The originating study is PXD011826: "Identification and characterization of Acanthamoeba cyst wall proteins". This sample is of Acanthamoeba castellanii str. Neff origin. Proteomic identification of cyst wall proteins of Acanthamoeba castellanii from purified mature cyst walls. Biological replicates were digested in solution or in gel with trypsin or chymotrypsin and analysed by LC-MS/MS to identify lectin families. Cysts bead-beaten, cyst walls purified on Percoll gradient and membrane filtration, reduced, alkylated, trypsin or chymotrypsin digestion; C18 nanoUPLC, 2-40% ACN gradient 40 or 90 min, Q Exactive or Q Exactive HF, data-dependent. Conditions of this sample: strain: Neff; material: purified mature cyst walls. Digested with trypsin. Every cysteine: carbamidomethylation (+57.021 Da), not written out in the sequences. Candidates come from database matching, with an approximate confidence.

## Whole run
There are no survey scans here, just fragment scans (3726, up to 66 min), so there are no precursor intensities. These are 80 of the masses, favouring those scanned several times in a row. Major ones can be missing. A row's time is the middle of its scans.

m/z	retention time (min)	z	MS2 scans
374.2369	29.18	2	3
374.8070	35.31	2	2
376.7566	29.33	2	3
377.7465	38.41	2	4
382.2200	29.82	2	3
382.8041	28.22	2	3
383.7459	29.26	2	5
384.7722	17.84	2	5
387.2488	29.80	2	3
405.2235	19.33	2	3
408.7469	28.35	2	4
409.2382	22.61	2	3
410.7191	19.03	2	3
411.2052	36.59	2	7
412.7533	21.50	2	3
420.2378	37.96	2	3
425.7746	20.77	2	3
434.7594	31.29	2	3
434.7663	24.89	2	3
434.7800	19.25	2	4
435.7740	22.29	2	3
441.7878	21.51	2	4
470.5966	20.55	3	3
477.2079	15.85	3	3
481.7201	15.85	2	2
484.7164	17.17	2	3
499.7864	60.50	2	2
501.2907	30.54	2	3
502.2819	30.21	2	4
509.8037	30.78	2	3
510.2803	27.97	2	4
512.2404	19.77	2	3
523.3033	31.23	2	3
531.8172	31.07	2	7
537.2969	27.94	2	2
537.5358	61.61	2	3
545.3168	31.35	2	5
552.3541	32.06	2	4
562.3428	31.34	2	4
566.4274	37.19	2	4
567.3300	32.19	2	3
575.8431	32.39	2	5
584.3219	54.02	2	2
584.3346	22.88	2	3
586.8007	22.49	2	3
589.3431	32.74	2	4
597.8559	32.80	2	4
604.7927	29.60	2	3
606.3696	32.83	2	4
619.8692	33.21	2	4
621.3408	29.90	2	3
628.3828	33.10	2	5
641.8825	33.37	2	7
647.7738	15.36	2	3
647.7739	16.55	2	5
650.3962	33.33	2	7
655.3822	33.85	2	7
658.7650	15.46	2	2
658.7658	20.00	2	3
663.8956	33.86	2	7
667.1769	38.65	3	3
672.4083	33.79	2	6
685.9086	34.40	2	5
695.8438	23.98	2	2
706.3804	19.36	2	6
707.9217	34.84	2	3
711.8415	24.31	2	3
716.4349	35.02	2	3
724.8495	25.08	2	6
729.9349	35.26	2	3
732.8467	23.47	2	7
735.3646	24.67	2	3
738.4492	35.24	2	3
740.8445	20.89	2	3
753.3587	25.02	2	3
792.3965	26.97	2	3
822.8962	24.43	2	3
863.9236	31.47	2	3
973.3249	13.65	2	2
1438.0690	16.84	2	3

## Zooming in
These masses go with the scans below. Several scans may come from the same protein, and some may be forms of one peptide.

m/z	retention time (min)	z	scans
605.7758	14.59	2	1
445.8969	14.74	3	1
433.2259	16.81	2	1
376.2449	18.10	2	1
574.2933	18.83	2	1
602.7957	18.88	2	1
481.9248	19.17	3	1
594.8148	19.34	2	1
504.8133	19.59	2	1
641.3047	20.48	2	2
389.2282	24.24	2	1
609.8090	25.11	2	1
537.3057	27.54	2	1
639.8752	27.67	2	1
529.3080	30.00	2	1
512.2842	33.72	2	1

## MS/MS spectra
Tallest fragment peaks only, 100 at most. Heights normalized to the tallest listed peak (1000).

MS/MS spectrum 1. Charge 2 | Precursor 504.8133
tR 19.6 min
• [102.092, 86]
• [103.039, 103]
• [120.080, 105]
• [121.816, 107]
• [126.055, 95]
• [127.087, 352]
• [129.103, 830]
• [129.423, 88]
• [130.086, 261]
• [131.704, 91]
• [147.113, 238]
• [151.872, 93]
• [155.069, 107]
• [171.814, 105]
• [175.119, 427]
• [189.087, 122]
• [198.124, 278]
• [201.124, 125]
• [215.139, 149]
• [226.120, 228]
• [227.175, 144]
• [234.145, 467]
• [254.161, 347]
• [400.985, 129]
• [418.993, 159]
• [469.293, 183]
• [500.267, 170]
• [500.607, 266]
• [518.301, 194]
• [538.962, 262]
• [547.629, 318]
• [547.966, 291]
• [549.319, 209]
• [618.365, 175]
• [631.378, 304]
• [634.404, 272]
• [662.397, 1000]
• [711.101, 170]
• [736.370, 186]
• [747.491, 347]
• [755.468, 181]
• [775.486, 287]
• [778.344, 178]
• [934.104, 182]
Best match: PRPPTLLSK (confidence 99%)
Source protein: Eukaryotic translation initiation factor 3 subunit B (ACA1_233090, L8H3E1)
Interpreted peaks:
y1-H2O 129.103
y1-NH3 130.086
y1 147.113
y2 234.145
b2 254.161
b5 549.319
a6 634.404
b6 662.397
a7 747.491
y7 755.468
b7 775.486

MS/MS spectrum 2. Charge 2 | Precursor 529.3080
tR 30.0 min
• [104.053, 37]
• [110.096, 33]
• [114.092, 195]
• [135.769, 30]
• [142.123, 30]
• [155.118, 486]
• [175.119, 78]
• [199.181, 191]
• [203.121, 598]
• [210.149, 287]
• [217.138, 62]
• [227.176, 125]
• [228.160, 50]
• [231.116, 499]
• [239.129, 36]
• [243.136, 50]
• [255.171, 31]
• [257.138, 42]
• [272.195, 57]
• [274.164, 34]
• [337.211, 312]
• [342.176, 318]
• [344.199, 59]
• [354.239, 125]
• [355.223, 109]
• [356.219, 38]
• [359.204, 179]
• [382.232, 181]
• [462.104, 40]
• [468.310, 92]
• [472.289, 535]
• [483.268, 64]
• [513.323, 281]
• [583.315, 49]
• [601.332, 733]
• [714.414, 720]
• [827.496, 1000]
Best match: VMLIEIPSR (confidence 99%)
Source protein: Eukaryotic translation initiation factor 3 subunit B (ACA1_233090, L8H3E1)
Interpreted peaks:
immonium M 104.053
y1 175.119
LI-CO internal 199.181
a2 203.121
LI internal 227.176
b2 231.116
IE internal 243.136
y3-NH3 342.176
b3 344.199
LIE internal 356.219
y3 359.204
y4 472.289
y5-H2O 583.315
y5 601.332
y6 714.414
y7 827.496

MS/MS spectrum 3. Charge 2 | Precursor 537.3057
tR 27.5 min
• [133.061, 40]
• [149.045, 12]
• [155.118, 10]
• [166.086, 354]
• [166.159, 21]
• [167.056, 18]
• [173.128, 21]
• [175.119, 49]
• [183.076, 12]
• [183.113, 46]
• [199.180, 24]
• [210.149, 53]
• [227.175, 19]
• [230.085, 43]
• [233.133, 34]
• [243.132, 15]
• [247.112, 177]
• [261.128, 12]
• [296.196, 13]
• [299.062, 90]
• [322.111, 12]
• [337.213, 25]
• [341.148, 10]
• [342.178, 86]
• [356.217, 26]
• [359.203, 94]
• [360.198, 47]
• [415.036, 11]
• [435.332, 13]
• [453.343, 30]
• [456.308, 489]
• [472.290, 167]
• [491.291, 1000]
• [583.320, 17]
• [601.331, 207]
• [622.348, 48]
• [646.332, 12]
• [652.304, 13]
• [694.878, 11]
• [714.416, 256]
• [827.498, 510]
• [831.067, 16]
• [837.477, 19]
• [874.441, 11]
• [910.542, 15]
Relative to scan 2, this peptide measures about 16.00 Da heavier. Recurring here: scan 2's y1, y3, y4, y5, y6 and y7. Shifted by that mass: that scan's b2 to 247.112, b3 to 360.198.
Best match: VM[Oxidation]LIEIPSR (confidence 99%)
Source protein: Eukaryotic translation initiation factor 3 subunit B (ACA1_233090, L8H3E1)
Interpreted peaks:
y1 175.119
b2-CH4SO 183.113
b2 247.112
b3-CH4SO 296.196
LIE internal 356.217
y3 359.203
b3 360.198
y4 472.290
y5-H2O 583.320
y5 601.331
y6 714.416
y7 827.498
y8-CH4SO 910.542

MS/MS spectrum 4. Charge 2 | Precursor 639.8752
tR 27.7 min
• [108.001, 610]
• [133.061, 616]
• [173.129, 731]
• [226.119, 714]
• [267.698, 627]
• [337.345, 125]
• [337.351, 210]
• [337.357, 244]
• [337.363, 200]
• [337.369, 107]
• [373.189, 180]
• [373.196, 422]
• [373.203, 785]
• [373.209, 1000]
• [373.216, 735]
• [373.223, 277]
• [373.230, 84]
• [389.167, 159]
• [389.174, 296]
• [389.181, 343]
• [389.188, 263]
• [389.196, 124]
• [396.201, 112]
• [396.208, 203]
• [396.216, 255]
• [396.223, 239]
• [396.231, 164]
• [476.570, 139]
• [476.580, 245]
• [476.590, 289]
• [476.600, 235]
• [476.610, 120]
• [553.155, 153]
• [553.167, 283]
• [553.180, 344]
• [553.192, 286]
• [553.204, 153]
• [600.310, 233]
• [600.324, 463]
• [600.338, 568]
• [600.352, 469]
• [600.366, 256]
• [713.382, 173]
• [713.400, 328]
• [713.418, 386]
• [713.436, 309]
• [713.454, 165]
Best match: GLGPQLIGVAPEK (confidence 90%)
Source protein: Calciumbinding mitochondrial carrier protein (ACA1_236650, L8H1J4)
Interpreted peaks:
y3 373.209
y6 600.338
y7 713.418

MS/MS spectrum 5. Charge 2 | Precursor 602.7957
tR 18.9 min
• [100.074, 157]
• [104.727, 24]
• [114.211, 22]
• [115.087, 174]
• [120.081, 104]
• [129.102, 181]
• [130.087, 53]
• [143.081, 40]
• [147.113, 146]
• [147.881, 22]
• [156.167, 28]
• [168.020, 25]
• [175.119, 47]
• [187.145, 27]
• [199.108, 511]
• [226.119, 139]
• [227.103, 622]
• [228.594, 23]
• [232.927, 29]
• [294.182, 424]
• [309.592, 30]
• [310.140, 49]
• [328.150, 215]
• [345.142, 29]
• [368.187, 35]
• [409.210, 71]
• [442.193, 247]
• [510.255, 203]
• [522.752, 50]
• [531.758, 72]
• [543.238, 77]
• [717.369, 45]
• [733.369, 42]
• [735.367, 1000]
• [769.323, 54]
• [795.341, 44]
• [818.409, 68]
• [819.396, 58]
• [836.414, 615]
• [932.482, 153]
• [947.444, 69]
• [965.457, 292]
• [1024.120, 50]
Best match: AAPETPQTDFK (confidence 99%)
Source protein: Uncharacterized protein (ACA1_321030, L8GR48)
Interpreted peaks:
a2 115.087
immonium F 120.081
y1-H2O 129.102
y1-NH3 130.087
b2 143.081
y1 147.113
TP internal 199.108
PQ internal 226.119
PE internal 227.103
y2 294.182
PET-H2O internal 310.140
PET internal 328.150
QTD internal 345.142
y6 2+ 368.187
y3 409.210
PQTD internal 442.193
y4 510.255
y9-H2O 2+ 522.752
y9 2+ 531.758
y6 735.367
y7-H2O 818.409
y7 836.414
y8-H2O 947.444
y8 965.457

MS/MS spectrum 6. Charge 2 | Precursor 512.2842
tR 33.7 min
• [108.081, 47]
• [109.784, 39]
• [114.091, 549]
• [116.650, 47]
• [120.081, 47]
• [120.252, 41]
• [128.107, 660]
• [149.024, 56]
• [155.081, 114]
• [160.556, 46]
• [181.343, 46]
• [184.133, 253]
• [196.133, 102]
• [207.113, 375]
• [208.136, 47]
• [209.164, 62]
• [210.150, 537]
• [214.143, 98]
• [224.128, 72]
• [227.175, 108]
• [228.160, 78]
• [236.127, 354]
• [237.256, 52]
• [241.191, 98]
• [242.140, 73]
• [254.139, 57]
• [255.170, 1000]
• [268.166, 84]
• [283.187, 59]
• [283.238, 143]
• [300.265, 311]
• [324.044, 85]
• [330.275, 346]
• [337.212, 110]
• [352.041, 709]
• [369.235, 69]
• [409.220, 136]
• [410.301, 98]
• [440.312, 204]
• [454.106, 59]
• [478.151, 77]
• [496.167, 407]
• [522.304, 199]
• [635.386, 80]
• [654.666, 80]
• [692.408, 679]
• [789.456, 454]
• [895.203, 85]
Best match: SFPGLLFSR (confidence 99%)
Source protein: Uncharacterized protein (ACA1_321030, L8GR48)
Interpreted peaks:
immonium F 120.081
a2 207.113
PGL internal 268.166
y3 409.220
y4 522.304
y5 635.386
y6 692.408
y7 789.456

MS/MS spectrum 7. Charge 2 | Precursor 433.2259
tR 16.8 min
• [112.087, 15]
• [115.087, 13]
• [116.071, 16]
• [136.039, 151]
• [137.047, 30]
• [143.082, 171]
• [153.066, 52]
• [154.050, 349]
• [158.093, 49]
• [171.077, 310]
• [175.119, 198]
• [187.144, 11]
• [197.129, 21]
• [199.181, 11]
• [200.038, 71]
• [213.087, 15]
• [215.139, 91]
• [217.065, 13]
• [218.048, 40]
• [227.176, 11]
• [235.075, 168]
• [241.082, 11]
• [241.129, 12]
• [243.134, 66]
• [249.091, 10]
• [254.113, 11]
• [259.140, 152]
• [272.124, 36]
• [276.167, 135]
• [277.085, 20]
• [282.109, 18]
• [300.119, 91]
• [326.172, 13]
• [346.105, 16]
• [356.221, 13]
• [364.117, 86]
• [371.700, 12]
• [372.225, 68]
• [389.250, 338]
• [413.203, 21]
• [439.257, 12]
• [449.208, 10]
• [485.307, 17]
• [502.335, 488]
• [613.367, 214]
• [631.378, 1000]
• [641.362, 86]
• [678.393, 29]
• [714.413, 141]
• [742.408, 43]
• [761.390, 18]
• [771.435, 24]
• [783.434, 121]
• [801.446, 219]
Best match: M[Oxidation]TDLLTR (confidence 98%)
Source protein: Pyridoxamine 5'phosphate oxidase family superfamily protein (ACA1_170220, L8HFI3)
Interpreted peaks:
immonium R-NH3 112.087
y1-NH3 158.093
y1 175.119
b2 249.091
y2-NH3 259.140
y2 276.167
b3-CH4SO 300.119
b3-H2O 346.105
b3 364.117
y3-NH3 372.225
y3 389.250
b4-CH4SO 413.203
y4-NH3 485.307
y4 502.335

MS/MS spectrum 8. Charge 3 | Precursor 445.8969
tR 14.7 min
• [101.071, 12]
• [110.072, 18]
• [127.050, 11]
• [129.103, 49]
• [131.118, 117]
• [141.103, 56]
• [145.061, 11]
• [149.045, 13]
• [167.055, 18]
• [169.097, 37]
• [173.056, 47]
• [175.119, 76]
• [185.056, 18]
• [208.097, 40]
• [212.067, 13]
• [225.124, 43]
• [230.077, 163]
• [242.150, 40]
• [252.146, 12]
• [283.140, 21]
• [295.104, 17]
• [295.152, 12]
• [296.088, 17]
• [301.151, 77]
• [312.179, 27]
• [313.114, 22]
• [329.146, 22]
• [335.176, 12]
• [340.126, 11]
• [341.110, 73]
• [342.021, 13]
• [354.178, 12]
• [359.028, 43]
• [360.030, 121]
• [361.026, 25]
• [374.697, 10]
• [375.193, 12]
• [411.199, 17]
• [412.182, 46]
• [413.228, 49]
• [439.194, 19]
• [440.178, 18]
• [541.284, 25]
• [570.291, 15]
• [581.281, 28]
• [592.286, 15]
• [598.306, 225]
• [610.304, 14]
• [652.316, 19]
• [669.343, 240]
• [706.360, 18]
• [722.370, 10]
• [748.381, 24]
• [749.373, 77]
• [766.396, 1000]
Best match: LQN[Deamidated]GGVPAGQTHR (confidence 95%)
Source protein: Carbohydrate binding domain cbm49 protein (ACA1_304510, L8GUY9)
Interpreted peaks:
immonium Q 101.071
immonium H 110.072
PA-CO internal 141.103
N[Deamidated]G-CO internal 145.061
PA internal 169.097
N[Deamidated]G internal 173.056
y1 175.119
b2-NH3 225.124
N[Deamidated]GG internal 230.077
b2 242.150
y2-NH3 295.152
y2 312.179
N[Deamidated]GGV internal 329.146
y6 2+ 335.176
PAGQ internal 354.178
y7-H2O 2+ 374.697
y3 413.228
y4 541.284
b6 570.291
b12 2+ 581.281
PAGQTH internal 592.286
y5 598.306
y6-NH3 652.316
y6 669.343
y7-H2O 748.381
y7-NH3 749.373
y7 766.396

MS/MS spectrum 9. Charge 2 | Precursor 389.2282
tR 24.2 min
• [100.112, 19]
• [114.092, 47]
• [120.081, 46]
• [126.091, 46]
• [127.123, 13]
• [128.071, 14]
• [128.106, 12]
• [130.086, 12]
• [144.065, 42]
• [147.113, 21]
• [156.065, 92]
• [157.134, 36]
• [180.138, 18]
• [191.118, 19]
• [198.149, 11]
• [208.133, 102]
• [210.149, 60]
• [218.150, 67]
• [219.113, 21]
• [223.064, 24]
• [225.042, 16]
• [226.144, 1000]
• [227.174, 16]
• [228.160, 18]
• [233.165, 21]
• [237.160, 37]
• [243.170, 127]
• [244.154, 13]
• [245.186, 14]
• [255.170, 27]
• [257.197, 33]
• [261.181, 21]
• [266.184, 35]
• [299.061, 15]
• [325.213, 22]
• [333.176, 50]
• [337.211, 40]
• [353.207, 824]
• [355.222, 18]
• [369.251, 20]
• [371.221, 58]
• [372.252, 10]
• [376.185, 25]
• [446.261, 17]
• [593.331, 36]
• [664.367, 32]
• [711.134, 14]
Best match: IAFIDAK (confidence 90%)
Source protein: Uncharacterized protein (ACA1_321030, L8GR48)
Interpreted peaks:
immonium F 120.081
y1-NH3 130.086
y1 147.113
a2 157.134
y2 218.150
y3 333.176
y4 446.261
y5 593.331
y6 664.367

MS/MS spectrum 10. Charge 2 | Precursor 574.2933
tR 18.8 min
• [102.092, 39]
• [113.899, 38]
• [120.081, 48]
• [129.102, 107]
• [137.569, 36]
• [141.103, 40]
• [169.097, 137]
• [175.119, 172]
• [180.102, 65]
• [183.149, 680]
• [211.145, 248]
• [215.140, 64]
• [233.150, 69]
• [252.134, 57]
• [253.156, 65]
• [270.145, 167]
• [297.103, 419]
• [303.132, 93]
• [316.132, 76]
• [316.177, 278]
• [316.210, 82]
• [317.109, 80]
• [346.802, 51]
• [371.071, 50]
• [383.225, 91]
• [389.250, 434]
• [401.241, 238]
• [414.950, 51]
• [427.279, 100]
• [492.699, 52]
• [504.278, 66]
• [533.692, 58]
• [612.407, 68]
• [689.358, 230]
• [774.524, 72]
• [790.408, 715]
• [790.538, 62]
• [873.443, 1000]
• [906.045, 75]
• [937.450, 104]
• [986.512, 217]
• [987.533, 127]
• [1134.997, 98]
Best match: PLM[Oxidation]TNADLTR (confidence 99%)
Source protein: Ribosomal protein L4/L1 family (ACA1_288360, L8HIT8)
Interpreted peaks:
y1 175.119
a2 183.149
b2 211.145
y3 389.250
y4 504.278
y6 689.358
y7 790.408
y8-CH4SO 873.443
y8 937.450

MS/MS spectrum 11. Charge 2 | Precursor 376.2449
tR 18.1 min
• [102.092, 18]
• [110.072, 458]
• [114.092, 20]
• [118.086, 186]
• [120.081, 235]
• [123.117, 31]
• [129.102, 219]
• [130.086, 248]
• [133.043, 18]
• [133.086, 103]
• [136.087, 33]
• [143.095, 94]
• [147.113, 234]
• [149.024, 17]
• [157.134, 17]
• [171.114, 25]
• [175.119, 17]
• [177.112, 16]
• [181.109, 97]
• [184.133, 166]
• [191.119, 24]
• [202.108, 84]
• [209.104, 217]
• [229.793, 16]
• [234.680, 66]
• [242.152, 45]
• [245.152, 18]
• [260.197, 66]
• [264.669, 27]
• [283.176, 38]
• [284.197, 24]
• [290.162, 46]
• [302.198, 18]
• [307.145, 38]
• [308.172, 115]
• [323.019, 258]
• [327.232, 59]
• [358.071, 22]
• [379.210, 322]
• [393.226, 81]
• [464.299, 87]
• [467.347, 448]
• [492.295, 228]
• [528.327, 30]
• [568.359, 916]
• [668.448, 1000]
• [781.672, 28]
Best match: HAVALLK (confidence 95%)
Source protein: Ribosomal protein L4/L1 family (ACA1_288360, L8HIT8)
Interpreted peaks:
immonium H 110.072
y1-H2O 129.102
y1-NH3 130.086
y1 147.113
a2 181.109
b2 209.104
AVA internal 242.152
y2 260.197
VAL internal 284.197
b3-H2O 290.162
b3 308.172
b4 379.210
a5 464.299
b5 492.295

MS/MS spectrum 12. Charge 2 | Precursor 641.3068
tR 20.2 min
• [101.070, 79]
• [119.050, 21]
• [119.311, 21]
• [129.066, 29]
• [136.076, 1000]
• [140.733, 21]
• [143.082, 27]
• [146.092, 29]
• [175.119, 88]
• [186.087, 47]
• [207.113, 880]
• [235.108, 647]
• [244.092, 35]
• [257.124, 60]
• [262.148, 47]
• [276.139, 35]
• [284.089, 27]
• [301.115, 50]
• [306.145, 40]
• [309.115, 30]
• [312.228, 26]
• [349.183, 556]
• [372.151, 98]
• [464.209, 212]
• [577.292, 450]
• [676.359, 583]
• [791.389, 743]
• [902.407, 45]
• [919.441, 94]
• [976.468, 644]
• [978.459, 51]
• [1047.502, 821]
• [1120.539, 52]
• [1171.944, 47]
Best match: YAAGQDVLDSSR (confidence 99%)
Source protein: Chorismate mutase, putative (ACA1_069820, L8HDT6)
Interpreted peaks:
immonium Q 101.070
AG internal 129.066
immonium Y 136.076
AA internal 143.082
y1 175.119
GQ internal 186.087
a2 207.113
b2 235.108
QD internal 244.092
AGQ internal 257.124
y2 262.148
GQD internal 301.115
b3 306.145
y3 349.183
AGQD internal 372.151
y4 464.209
y5 577.292
y6 676.359
y7 791.389
y8-NH3 902.407
y8 919.441
y9 976.468
y10 1047.502

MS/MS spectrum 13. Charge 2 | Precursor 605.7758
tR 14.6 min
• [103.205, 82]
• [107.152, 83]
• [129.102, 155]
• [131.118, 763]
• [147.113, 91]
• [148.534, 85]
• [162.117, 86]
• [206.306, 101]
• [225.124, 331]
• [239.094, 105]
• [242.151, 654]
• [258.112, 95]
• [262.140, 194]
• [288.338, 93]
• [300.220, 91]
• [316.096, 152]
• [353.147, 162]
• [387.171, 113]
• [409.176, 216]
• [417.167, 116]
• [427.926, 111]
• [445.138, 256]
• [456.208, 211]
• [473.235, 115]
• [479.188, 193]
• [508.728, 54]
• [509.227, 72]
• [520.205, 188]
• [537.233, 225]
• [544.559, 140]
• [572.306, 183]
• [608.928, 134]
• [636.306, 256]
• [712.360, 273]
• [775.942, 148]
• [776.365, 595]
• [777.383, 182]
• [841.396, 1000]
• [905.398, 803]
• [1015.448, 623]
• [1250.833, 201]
Best match: IQEGM[Oxidation]VQM[Oxidation]DK (confidence 99%)
Source protein: Uncharacterized protein (ACA1_321030, L8GR48)
Interpreted peaks:
y1-H2O 129.102
y1 147.113
b2-NH3 225.124
b2 242.151
y2 262.140
y3 409.176
y4-CH4SO 473.235
y4-NH3 520.205
y4 537.233
y5-CH4SO 572.306
y5 636.306
y7-CH4SO 776.365

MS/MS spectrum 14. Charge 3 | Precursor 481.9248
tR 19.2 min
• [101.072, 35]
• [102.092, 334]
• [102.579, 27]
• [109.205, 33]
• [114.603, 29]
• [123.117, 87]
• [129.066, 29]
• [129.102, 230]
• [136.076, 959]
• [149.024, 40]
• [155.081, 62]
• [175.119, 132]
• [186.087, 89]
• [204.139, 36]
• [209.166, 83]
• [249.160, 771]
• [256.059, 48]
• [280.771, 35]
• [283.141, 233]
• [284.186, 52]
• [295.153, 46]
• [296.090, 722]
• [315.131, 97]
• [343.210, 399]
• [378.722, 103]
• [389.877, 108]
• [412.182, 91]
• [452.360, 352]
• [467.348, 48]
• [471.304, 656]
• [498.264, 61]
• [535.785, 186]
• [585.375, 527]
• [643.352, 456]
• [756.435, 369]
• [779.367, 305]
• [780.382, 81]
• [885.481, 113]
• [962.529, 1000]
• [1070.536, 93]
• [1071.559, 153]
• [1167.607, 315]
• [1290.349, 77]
Best match: YIPGQELGDKPAR (confidence 99%)
Source protein: Eukaryotic translation initiation factor 3 subunit B (ACA1_233090, L8H3E1)
Interpreted peaks:
immonium Q 101.072
immonium Y 136.076
PG internal 155.081
y1 175.119
GQ internal 186.087
a2 249.160
PGQ internal 283.141
GQE internal 315.131
y3 343.210
y7 2+ 378.722
y11 3+ 389.877
PGQE internal 412.182
y4 471.304
y9-H2O 2+ 498.264
y10 2+ 535.785
y6 643.352
y7 756.435
y8 885.481
y11 1167.607

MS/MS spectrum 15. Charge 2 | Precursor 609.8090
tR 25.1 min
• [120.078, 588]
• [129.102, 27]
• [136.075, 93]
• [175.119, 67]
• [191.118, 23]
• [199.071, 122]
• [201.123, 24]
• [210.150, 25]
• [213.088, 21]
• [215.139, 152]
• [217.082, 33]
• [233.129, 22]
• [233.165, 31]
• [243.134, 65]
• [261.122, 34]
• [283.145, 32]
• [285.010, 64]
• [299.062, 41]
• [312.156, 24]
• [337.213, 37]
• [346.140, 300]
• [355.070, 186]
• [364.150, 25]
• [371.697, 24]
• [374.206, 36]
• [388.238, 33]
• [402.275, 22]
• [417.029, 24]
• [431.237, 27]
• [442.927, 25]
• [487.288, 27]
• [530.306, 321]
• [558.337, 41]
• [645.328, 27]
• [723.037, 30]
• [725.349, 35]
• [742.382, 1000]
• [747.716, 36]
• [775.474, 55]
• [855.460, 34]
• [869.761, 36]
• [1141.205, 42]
Best match: DTFIPDVQQR (confidence 99%)
Source protein: malate dehydrogenase (ACA1_152960, L8HFT9)
Interpreted peaks:
immonium F 120.078
y1 175.119
b2-H2O 199.071
PD internal 213.088
b2 217.082
PDV internal 312.156
b3-H2O 346.140
b3 364.150
y6 2+ 371.697
y3 431.237
y4 530.306
y5 645.328
y6-NH3 725.349
y6 742.382
y7 855.460

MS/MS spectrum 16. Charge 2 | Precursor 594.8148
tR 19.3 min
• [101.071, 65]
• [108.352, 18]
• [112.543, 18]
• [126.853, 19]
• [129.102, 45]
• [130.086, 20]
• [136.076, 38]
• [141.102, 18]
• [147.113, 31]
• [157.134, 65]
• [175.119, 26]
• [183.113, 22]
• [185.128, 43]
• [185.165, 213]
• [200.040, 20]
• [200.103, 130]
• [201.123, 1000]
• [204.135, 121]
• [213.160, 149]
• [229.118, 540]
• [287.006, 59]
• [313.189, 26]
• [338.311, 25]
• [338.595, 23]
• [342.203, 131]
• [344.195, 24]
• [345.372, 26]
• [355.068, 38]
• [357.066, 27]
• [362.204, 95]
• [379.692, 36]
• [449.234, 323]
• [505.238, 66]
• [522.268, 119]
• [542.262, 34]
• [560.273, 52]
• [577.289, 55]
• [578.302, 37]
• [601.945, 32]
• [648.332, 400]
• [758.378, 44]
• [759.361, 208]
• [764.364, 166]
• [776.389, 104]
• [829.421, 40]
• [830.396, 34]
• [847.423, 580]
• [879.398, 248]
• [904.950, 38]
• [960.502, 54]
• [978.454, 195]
Best match: DIIAQAQSGTGK (confidence 99%)
Source protein: RNA helicase (ACA1_054340, L8H7J0)
Interpreted peaks:
immonium Q 101.071
y1-H2O 129.102
y1-NH3 130.086
y1 147.113
IA-CO internal 157.134
IA internal 185.128
AQ internal 200.103
a2 201.123
y2 204.135
b2 229.118
IAQ internal 313.189
b3 342.203
y4-H2O 344.195
y4 362.204
y8-H2O 2+ 379.692
y5 449.234
y6-NH3 560.273
y6 577.289
y7 648.332
y8-H2O 758.378
y8-NH3 759.361
y8 776.389
y9-H2O 829.421
y9-NH3 830.396
y9 847.423
y10 960.502

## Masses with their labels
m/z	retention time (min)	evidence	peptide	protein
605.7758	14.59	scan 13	IQEGM[Oxidation]VQM[Oxidation]DK	Uncharacterized protein (L8GR48)
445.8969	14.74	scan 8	LQN[Deamidated]GGVPAGQTHR	Carbohydrate binding domain cbm49 protein (L8GUY9)
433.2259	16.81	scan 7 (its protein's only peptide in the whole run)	M[Oxidation]TDLLTR	Pyridoxamine 5'phosphate oxidase family superfamily protein (L8HFI3) (rests on one peptide)
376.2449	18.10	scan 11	HAVALLK	Ribosomal protein L4/L1 family (L8HIT8)
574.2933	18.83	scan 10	PLM[Oxidation]TNADLTR	Ribosomal protein L4/L1 family (L8HIT8)
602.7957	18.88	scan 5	AAPETPQTDFK	Uncharacterized protein (L8GR48)
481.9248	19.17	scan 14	YIPGQELGDKPAR	Eukaryotic translation initiation factor 3 subunit B (L8H3E1)
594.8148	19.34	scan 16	DIIAQAQSGTGK	RNA helicase (L8H7J0)
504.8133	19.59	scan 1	PRPPTLLSK	Eukaryotic translation initiation factor 3 subunit B (L8H3E1)
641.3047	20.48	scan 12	YAAGQDVLDSSR	Chorismate mutase, putative (L8HDT6)
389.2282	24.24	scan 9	IAFIDAK	Uncharacterized protein (L8GR48)
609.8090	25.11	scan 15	DTFIPDVQQR	malate dehydrogenase (L8HFT9)
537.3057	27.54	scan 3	VM[Oxidation]LIEIPSR	Eukaryotic translation initiation factor 3 subunit B (L8H3E1)
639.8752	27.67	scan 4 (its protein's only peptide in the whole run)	GLGPQLIGVAPEK	Calciumbinding mitochondrial carrier protein (L8H1J4) (rests on one peptide)
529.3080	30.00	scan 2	VMLIEIPSR	Eukaryotic translation initiation factor 3 subunit B (L8H3E1)
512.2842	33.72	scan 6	SFPGLLFSR	Uncharacterized protein (L8GR48)

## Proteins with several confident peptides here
- Scans 1, 2, 3 and 14: 3 peptides of Eukaryotic translation initiation factor 3 subunit B (ACA1_233090, L8H3E1). These scans cover residues 346-367 and 583-591 of its 687 residues.
- Scans 5, 6, 9 and 13: 4 peptides of Uncharacterized protein (ACA1_321030, L8GR48). These scans cover residues 32-42, 354-362 and 430-446 of its 499 residues.
- Scans 10 and 11: 2 peptides of Ribosomal protein L4/L1 family (ACA1_288360, L8HIT8). These scans cover residues 151-157 and 267-276 of its 386 residues.